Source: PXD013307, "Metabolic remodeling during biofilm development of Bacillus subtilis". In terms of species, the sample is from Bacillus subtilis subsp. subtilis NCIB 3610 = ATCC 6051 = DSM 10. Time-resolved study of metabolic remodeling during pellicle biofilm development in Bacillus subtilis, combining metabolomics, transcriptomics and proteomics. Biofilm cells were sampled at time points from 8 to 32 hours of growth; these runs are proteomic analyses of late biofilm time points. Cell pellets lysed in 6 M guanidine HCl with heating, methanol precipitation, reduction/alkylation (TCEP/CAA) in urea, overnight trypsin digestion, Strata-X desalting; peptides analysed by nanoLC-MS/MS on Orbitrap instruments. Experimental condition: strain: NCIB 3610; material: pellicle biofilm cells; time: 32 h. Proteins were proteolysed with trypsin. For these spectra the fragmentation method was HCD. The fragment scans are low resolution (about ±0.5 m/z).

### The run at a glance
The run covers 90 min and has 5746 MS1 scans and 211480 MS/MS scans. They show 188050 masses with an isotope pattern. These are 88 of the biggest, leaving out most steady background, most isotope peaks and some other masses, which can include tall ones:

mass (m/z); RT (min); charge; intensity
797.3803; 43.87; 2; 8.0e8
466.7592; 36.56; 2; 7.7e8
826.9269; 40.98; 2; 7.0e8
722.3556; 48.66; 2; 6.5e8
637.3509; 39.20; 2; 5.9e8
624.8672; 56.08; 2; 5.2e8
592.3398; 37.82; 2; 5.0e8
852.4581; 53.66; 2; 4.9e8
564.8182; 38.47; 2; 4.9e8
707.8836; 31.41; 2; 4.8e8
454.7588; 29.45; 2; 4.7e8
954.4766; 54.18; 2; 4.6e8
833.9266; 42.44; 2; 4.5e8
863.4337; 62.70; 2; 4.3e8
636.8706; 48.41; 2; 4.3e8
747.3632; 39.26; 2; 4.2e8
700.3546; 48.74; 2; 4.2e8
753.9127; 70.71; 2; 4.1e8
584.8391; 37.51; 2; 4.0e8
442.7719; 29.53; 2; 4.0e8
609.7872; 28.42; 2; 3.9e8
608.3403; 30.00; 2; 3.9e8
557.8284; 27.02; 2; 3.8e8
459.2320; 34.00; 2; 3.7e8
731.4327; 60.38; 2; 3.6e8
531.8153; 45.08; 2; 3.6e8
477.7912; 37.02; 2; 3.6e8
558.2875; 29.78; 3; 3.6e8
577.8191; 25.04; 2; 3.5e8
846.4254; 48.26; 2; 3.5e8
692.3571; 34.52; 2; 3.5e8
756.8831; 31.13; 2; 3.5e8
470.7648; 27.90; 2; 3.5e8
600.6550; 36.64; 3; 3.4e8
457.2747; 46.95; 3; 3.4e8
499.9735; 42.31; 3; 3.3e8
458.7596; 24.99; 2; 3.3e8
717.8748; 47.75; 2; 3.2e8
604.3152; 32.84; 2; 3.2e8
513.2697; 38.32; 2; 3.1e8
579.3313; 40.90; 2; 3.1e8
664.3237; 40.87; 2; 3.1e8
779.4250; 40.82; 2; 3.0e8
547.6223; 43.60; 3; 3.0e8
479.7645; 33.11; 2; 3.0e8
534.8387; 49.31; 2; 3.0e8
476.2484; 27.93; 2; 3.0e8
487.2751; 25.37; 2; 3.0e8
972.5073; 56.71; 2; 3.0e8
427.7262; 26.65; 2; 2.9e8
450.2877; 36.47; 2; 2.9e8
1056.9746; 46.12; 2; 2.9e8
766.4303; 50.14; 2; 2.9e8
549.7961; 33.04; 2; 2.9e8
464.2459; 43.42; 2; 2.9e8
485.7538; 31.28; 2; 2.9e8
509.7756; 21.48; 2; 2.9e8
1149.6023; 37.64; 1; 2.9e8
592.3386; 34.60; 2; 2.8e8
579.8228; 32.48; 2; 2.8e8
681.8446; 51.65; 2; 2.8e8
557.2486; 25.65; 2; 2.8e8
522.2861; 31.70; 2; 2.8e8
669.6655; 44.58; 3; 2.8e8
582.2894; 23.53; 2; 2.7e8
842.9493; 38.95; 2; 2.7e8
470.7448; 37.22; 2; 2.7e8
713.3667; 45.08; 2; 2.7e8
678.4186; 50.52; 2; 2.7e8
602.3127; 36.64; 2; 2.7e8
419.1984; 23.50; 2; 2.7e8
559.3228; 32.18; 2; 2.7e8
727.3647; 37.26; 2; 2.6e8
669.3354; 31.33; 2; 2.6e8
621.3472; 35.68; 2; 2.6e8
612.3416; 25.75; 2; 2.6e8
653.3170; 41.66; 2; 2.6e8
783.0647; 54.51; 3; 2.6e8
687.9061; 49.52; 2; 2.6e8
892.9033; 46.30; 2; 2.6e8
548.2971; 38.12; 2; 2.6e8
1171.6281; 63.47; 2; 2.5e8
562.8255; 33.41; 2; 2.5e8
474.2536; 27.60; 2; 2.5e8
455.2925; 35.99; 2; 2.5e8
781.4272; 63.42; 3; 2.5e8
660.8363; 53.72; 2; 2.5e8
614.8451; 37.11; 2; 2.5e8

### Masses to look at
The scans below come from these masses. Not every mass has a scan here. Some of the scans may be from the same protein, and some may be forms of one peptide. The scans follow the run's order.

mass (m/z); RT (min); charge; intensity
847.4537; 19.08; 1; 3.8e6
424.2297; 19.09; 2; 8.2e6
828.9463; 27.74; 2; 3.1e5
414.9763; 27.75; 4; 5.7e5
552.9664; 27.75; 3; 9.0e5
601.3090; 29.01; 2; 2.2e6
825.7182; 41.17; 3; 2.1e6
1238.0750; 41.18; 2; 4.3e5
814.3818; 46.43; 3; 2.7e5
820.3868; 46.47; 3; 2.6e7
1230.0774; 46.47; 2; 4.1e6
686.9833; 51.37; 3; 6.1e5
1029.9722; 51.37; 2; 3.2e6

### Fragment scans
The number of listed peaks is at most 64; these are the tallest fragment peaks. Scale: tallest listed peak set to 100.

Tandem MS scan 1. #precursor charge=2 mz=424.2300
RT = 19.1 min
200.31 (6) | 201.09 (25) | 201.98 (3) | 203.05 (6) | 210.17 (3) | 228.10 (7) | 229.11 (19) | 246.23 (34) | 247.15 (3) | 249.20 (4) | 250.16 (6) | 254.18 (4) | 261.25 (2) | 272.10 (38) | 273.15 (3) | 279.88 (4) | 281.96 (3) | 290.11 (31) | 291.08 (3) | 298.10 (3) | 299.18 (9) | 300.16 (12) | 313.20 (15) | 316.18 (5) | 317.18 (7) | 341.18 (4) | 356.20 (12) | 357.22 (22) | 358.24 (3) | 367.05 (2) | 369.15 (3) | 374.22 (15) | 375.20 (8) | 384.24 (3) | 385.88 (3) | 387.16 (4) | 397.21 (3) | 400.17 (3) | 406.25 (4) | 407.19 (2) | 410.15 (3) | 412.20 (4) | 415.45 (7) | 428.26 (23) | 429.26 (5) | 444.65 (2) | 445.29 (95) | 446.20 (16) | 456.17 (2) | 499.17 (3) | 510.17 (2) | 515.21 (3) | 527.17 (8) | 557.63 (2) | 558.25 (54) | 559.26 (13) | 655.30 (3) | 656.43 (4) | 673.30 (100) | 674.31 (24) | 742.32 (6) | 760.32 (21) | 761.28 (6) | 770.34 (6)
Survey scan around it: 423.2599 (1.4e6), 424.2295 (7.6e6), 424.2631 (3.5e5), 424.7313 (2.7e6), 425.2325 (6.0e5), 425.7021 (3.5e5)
Assigned peaks: 246.23 y_2 +VK; 374.22 y_3 +Q; 445.29 y_4 +A; 558.25 y_5 +I; 673.30 y_6 +D; 760.32 y_7 +S; 290.11 b_3 +SSD; 229.11 y_2-NH3; 356.20 y_3-H2O; 357.22 y_3-NH3; 428.26 y_4-NH3; 655.30 y_6-H2O; 742.32 y_7-H2O; 272.10 b_3-H2O; 456.17 b_5-H2O; 358.24 y_3-NH3 isotope; 429.26 y_4-NH3 isotope; 446.20 y_4 isotope; 559.26 y_5 isotope; 674.31 y_6 isotope; 761.28 y_7 isotope
Peptide: SSDIAQVK
Posterior probability: 99%
From: Uncharacterized lipoprotein YcdA (ycdA, O34538)

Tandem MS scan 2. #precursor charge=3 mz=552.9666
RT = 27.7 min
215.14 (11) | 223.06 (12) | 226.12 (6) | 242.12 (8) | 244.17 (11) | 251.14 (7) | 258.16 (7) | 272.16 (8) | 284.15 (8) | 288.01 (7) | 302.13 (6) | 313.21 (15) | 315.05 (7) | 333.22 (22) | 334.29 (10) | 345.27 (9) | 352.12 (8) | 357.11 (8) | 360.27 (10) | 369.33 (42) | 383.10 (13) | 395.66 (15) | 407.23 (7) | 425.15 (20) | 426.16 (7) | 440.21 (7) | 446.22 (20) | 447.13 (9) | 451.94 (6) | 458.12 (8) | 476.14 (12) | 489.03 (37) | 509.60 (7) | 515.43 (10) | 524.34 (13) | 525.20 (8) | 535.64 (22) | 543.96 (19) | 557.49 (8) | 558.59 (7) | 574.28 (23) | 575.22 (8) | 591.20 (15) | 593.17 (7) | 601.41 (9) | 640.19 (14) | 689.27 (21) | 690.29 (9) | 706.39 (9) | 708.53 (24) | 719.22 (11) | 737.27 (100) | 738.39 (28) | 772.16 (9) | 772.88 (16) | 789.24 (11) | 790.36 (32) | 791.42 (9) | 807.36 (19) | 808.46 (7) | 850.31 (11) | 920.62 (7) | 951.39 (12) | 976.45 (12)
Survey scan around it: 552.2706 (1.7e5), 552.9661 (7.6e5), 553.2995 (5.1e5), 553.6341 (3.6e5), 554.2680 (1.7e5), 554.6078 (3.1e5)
Assigned peaks: 425.15 y_3 +YDK; 640.19 y_5 +SK; 737.27 y_6 +P; 369.33 y_6++; 850.31 y_7 +L; 951.39 y_8 +T; 476.14 y_8++; 601.41 y_10++ +SY; 708.53 y_12++ +DV; 242.12 b_2 +IK; 357.11 b_3 +D; 272.16 b_5++ +VS; 706.39 b_6 +Y; 807.36 b_7 +T; 689.27 b_6-NH3 or b_12-H2O++; 426.16 y_3 isotope; 738.39 y_6 isotope; 808.46 b_7 isotope
Peptide: IKDVSYTLPSKYDK
Posterior probability: 99%
From: Uncharacterized lipoprotein YcdA (ycdA, O34538)

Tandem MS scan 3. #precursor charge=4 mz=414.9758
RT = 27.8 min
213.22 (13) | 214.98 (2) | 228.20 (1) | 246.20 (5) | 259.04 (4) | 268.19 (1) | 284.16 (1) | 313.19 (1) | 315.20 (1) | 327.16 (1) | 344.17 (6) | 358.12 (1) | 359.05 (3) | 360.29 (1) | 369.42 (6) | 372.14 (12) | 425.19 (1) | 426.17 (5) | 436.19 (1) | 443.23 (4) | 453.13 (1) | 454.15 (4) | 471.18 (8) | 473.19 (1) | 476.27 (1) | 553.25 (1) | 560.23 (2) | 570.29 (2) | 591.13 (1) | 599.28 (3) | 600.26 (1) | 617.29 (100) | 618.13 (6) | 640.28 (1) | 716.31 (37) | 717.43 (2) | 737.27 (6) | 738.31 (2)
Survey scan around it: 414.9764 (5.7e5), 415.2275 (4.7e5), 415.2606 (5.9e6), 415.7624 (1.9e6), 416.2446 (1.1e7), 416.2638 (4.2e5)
Assigned peaks: 213.22 y_3++ +YDK; 737.27 y_6 +PSK; 369.42 y_6++; 372.14 y_9+++ +YTL; 617.29 b_11++; 738.31 y_6 isotope
Peptide: IKDVSYTLPSKYDK
Posterior probability: 99%
From: Uncharacterized lipoprotein YcdA (ycdA, O34538)

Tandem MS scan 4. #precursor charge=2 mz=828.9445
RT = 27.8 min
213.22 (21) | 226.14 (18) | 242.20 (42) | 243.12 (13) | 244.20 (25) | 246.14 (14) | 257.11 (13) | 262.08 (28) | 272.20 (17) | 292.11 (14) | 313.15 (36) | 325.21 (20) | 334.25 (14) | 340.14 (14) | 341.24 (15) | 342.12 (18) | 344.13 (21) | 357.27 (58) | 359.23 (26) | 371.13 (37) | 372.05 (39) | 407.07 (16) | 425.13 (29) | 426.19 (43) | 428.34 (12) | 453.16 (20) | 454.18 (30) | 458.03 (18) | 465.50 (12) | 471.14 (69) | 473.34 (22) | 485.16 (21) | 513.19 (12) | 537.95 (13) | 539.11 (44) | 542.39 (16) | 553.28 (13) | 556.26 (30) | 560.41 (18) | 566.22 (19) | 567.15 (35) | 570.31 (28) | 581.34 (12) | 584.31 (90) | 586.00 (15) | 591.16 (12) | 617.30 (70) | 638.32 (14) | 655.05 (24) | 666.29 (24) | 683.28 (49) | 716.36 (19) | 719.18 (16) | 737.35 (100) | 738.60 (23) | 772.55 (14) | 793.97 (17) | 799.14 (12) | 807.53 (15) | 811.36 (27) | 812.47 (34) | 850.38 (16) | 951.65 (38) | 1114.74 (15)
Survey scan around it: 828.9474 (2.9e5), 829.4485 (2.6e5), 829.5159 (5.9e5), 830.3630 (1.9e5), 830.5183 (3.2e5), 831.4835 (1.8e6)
The same neutral mass as scan 2, at another charge and at about the same time. Shared peaks include that scan's b_2, b_3, b_7, y_3, y_6, y_7 and y_8.
Assigned peaks: 262.08 y_2 +DK; 425.13 y_3 +Y; 553.28 y_4 +K; 737.35 y_6 +PS; 850.38 y_7 +L; 426.19 y_7++; 951.65 y_8 +T; 1114.74 y_9 +Y; 772.55 y_13++; 242.20 b_2 +IK; 357.27 b_3 +D; 807.53 b_7; 244.20 y_2-H2O; 340.14 b_3-NH3; 428.34 a_4
Peptide: IKDVSYTLPSKYDK
Posterior probability: 99%
From: Uncharacterized lipoprotein YcdA (ycdA, O34538)

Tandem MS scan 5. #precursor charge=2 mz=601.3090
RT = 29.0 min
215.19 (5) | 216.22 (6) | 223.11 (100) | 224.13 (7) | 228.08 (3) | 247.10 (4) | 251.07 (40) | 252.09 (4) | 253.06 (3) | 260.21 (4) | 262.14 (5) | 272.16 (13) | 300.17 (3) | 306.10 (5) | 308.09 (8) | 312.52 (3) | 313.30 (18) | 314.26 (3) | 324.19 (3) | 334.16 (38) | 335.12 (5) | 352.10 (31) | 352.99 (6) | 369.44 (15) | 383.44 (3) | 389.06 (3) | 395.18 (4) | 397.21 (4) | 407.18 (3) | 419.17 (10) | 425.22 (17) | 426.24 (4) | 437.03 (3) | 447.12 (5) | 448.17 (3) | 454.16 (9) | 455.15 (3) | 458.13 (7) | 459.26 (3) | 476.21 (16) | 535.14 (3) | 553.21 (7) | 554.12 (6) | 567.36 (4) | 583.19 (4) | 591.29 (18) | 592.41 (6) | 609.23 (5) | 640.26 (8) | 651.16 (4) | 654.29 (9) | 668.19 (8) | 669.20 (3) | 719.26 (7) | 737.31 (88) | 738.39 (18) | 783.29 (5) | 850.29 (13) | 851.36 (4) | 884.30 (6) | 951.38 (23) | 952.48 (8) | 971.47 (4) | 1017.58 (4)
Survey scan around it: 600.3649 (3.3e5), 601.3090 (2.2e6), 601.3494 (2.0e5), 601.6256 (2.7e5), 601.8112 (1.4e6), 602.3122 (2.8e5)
Against scan 4, this peptide measures about 455.27 Da lighter. Shared peaks include that scan's y_2, y_3, y_4, y_6, y_7 and y_8. Shifted by that mass: that scan's b_7 to 352.10 (b_3 here).
Assigned peaks: 262.14 y_2 +DK; 425.22 y_3 +Y; 553.21 y_4 +K; 640.26 y_5 +S; 737.31 y_6 +P; 369.44 y_6++; 850.29 y_7 +L; 951.38 y_8 +T; 476.21 y_8++; 251.07 b_2 +SY; 352.10 b_3 +T; 407.18 y_3-H2O; 535.14 y_4-H2O; 719.26 y_6-H2O; 334.16 b_3-H2O; 447.12 b_4-H2O; 223.11 a_2; 324.19 a_3; 352.99 b_3 isotope; 426.24 y_3 isotope; 738.39 y_6 isotope; 851.36 y_7 isotope; 952.48 y_8 isotope
Peptide: SYTLPSKYDK
Posterior probability: 99%
From: Uncharacterized lipoprotein YcdA (ycdA, O34538)

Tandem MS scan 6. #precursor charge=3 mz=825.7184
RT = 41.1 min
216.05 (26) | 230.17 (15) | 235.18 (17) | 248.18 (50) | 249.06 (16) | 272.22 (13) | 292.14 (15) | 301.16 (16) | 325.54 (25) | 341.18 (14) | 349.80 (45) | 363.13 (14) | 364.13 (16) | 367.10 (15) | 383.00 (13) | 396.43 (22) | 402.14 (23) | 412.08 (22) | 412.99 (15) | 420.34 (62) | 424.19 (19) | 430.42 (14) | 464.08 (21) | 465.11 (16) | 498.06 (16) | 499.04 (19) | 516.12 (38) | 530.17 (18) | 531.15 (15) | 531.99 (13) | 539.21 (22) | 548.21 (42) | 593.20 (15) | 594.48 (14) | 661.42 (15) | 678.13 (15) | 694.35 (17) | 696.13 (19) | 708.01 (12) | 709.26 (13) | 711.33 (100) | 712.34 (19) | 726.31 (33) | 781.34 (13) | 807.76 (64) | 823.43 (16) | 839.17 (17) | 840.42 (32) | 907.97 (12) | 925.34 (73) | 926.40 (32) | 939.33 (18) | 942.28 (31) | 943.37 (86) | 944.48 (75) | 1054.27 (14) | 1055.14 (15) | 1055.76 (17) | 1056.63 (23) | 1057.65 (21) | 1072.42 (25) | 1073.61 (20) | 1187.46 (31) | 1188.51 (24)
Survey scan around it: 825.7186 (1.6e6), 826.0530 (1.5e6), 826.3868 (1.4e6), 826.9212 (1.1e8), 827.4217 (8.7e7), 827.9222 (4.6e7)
Assigned peaks: 248.18 y_2 +TK; 363.13 y_3 +D; 420.34 y_4 +G; 548.21 y_5 +Q; 925.34 y_8 +TLY; 1072.42 y_9 +F; 1187.46 y_10 +D; 594.48 y_10++; 216.05 b_2 +NT; 516.12 b_5 +GKD; 726.31 b_7 +PL; 840.42 b_8 +N; 939.33 b_9 +V; 230.17 y_2-H2O; 402.14 y_4-H2O; 530.17 y_5-H2O; 709.26 b_7-NH3; 823.43 b_8-NH3; 711.33 y_6 or y_12++; 926.40 y_8 isotope; 1073.61 y_9 isotope; 1188.51 y_10 isotope
Peptide: NTGKDPLNVDSM[+15.9949]DFTLYQGDTK
Posterior probability: 99%
From: Uncharacterized lipoprotein YcdA (ycdA, O34538)

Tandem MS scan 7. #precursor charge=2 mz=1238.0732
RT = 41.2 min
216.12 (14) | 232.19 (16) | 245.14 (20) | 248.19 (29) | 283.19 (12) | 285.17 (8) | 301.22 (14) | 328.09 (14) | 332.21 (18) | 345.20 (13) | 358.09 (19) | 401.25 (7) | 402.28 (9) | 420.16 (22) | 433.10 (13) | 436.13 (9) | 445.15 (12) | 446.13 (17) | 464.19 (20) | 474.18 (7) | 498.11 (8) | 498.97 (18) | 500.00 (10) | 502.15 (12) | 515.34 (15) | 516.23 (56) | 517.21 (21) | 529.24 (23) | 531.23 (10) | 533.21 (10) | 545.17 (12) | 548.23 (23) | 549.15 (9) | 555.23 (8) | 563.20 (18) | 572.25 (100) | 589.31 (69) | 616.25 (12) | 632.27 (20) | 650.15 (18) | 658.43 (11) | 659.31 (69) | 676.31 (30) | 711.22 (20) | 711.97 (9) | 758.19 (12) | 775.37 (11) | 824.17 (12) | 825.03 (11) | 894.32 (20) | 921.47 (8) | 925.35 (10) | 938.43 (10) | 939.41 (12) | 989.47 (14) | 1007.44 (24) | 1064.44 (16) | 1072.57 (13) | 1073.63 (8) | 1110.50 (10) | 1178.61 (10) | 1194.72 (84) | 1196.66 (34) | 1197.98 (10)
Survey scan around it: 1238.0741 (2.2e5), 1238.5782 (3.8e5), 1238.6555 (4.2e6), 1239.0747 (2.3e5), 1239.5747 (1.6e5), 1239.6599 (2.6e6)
Same neutral mass as scan 6, in a different charge state and at about the same time. Shared peaks include that scan's b_2, b_5, b_9, y_2, y_4, y_5, y_8 and y_9.
Assigned peaks: 248.19 y_2 +TK; 420.16 y_4 +GD; 548.23 y_5 +Q; 711.22 y_6 +Y; 925.35 y_8 +TL; 1072.57 y_9 +F; 216.12 b_2 +NT; 401.25 b_4 +GK; 516.23 b_5 +D; 939.41 b_9; 531.23 y_5-NH3; 498.11 b_5-H2O; 921.47 b_9-H2O; 245.14 a_3; 517.21 b_5 isotope; 549.15 y_5 isotope; 1073.63 y_9 isotope
Peptide: NTGKDPLNVDSM[+15.9949]DFTLYQGDTK
Posterior probability: 99%
From: Uncharacterized lipoprotein YcdA (ycdA, O34538)

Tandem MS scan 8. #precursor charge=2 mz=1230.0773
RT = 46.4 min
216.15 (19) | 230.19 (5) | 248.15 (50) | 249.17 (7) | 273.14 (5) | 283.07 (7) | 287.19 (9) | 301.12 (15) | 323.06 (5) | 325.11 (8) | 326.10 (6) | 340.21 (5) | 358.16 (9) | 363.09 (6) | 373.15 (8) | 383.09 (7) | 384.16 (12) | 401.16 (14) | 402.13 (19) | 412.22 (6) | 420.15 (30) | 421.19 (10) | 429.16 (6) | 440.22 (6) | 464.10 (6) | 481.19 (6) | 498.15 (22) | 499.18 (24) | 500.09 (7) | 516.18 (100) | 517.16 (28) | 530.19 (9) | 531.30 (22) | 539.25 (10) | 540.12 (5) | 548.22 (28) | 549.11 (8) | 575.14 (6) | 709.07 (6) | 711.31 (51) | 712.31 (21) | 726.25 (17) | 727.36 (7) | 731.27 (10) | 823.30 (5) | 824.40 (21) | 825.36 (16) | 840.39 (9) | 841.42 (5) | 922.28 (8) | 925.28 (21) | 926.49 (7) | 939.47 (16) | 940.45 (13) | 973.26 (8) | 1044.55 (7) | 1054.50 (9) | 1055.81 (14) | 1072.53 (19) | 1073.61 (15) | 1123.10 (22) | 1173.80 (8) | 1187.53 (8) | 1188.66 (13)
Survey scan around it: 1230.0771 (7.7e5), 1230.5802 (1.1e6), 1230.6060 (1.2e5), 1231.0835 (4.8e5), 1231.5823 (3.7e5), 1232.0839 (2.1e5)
Compared with scan 7, the neutral mass is about 15.99 Da lighter. Recurring here: scan 7's b_4, b_5, b_9, y_2, y_4, y_5, y_6 and y_9.
Assigned peaks: 248.15 y_2 +TK; 363.09 y_3 +D; 420.15 y_4 +G; 548.22 y_5 +Q; 711.31 y_6 +Y; 824.40 y_7 +L; 1072.53 y_9 +FT; 1187.53 y_10 +D; 216.15 b_2 +NT; 273.14 b_3 +G; 401.16 b_4 +K; 516.18 b_5 +D; 726.25 b_7 +PL; 840.39 b_8 +N; 939.47 b_9 +V; 1054.50 b_10 +D; 230.19 y_2-H2O; 402.13 y_4-H2O; 530.19 y_5-H2O; 531.30 y_5-NH3; 383.09 b_4-H2O; 384.16 b_4-NH3; 498.15 b_5-H2O; 499.18 b_5-NH3; 823.30 b_8-NH3; 373.15 a_4; 421.19 y_4 isotope; 500.09 b_5-NH3 isotope; 517.16 b_5 isotope; 549.11 y_5 isotope; 712.31 y_6 isotope; 727.36 b_7 isotope; 841.42 b_8 isotope; 1073.61 y_9 isotope
Peptide: NTGKDPLNVDSMDFTLYQGDTK
Posterior probability: 99%
From: Uncharacterized lipoprotein YcdA (ycdA, O34538)

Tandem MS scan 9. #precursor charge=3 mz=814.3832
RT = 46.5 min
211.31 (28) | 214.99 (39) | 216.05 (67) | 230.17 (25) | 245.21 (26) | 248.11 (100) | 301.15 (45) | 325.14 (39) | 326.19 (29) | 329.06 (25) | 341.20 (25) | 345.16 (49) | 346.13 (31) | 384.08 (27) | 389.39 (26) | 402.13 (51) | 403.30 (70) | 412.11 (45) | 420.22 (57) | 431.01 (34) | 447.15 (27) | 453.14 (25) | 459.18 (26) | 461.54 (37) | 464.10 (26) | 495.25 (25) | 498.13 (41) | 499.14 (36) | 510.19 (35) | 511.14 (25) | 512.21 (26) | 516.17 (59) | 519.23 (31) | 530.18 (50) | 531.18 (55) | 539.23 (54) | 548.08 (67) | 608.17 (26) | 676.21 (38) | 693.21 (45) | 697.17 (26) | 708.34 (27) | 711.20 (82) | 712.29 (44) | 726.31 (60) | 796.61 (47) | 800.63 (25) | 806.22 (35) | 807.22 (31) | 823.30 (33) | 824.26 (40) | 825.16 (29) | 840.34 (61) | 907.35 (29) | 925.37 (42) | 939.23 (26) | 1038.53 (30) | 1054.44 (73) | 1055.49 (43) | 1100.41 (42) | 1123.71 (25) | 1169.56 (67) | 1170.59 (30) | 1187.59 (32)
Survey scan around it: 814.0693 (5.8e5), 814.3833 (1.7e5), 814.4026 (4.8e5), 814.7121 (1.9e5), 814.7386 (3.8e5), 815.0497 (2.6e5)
Assigned peaks: -
Peptide: no confident match

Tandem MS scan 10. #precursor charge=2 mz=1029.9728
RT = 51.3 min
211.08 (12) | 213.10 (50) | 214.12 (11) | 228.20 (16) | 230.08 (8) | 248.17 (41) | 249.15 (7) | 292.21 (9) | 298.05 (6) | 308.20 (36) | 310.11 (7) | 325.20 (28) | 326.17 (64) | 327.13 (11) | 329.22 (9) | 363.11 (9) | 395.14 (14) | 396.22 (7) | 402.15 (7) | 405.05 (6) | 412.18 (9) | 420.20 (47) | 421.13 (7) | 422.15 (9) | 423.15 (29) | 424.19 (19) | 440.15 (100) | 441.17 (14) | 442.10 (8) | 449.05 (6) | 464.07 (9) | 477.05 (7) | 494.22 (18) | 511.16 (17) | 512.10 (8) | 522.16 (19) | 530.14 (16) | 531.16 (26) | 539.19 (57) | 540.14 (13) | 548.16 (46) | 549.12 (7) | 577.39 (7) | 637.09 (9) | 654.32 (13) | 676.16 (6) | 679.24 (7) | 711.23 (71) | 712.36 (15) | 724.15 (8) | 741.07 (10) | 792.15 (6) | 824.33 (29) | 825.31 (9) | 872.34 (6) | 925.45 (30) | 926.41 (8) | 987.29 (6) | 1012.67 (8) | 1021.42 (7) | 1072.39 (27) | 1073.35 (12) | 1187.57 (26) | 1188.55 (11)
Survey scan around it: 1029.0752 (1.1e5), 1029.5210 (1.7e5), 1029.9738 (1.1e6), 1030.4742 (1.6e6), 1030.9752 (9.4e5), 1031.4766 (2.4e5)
Against scan 8, this peptide measures about 400.21 Da lighter. The peaks in common include that scan's y_2, y_3, y_4, y_5, y_6, y_7, y_9 and y_10. Moved by the same mass: that scan's b_7 to 326.17 (b_3 here), b_8 to 440.15 (b_4 here), b_9 to 539.19 (b_5 here), b_10 to 654.32 (b_6 here).
Assigned peaks: 248.17 y_2 +TK; 363.11 y_3 +D; 420.20 y_4 +G; 548.16 y_5 +Q; 711.23 y_6 +Y; 824.33 y_7 +L; 925.45 y_8 +T; 1072.39 y_9 +F; 1187.57 y_10 +D; 213.10 b_2 +DP; 326.17 b_3 +L; 440.15 b_4 +N; 539.19 b_5 +V; 654.32 b_6 +D; 872.34 b_8 +SM; 987.29 b_9 +D; 230.08 y_2-H2O; 402.15 y_4-H2O; 530.14 y_5-H2O; 531.16 y_5-NH3; 308.20 b_3-H2O; 422.15 b_4-H2O; 423.15 b_4-NH3; 522.16 b_5-NH3; 724.15 b_7-NH3; 298.05 a_3; 412.18 a_4; 511.16 a_5; 421.13 y_4 isotope; 441.17 b_4 isotope; 540.14 b_5 isotope; 549.12 y_5 isotope; 712.36 y_6 isotope; 825.31 y_7 isotope; 926.41 y_8 isotope; 1073.35 y_9 isotope; 1188.55 y_10 isotope
Peptide: DPLNVDSMDFTLYQGDTK
Posterior probability: 99%
From: Uncharacterized lipoprotein YcdA (ycdA, O34538)

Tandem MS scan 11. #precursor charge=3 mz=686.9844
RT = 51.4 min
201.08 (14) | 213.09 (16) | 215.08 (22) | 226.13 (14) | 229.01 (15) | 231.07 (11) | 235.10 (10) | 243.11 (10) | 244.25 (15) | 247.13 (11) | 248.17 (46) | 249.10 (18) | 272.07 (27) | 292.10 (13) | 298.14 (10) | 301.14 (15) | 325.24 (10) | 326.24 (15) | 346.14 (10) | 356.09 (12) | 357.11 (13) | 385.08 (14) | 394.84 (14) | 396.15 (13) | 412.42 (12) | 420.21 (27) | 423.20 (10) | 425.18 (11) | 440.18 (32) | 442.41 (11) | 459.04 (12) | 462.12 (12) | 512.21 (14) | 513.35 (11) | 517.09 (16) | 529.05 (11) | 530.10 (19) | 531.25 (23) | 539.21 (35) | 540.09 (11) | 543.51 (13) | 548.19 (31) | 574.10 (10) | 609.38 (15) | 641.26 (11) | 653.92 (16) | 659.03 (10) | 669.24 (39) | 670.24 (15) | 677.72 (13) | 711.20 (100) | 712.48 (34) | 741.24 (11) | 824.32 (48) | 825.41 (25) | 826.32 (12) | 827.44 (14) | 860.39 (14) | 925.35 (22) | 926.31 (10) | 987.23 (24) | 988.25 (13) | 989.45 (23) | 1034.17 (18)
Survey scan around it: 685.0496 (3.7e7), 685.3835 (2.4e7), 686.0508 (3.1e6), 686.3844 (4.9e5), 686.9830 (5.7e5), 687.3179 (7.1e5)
The same neutral mass as scan 10, at another charge and at about the same time. Recurring here: scan 10's b_5, b_9, y_2, y_4, y_5, y_6, y_7 and y_8.
Assigned peaks: 248.17 y_2 +TK; 420.21 y_4 +GD; 548.19 y_5 +Q; 711.20 y_6 +Y; 824.32 y_7 +L; 925.35 y_8 +T; 213.09 b_2 +DP; 326.24 b_3 +L; 440.18 b_4 +N; 539.21 b_5 +V; 741.24 b_7 +DS; 987.23 b_9 +MD; 231.07 y_2-NH3; 346.14 y_3-NH3; 298.14 a_3; 540.09 b_5 isotope; 825.41 y_7 isotope; 926.31 y_8 isotope; 988.25 b_9 isotope
Peptide: DPLNVDSMDFTLYQGDTK
Posterior probability: 99%
From: Uncharacterized lipoprotein YcdA (ycdA, O34538)

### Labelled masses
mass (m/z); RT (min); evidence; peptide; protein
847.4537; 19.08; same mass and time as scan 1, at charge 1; SSDIAQVK; ycdA
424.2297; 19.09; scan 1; SSDIAQVK; ycdA
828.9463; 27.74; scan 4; IKDVSYTLPSKYDK; ycdA
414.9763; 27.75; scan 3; IKDVSYTLPSKYDK; ycdA
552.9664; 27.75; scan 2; IKDVSYTLPSKYDK; ycdA
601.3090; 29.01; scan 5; SYTLPSKYDK; ycdA
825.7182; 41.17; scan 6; NTGKDPLNVDSM[+15.9949]DFTLYQGDTK; ycdA
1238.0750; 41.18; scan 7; NTGKDPLNVDSM[+15.9949]DFTLYQGDTK; ycdA
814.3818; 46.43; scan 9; unknown; -
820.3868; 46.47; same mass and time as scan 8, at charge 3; NTGKDPLNVDSMDFTLYQGDTK; ycdA
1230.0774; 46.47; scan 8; NTGKDPLNVDSMDFTLYQGDTK; ycdA
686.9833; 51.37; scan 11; DPLNVDSMDFTLYQGDTK; ycdA
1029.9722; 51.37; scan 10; DPLNVDSMDFTLYQGDTK; ycdA

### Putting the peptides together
- Scans 1, 2, 3, 4, 5, 6, 7, 8, 10 and 11: 5 peptides of Uncharacterized lipoprotein YcdA (ycdA, O34538). These scans cover residues 39-60 and 77-98 of its 354 residues.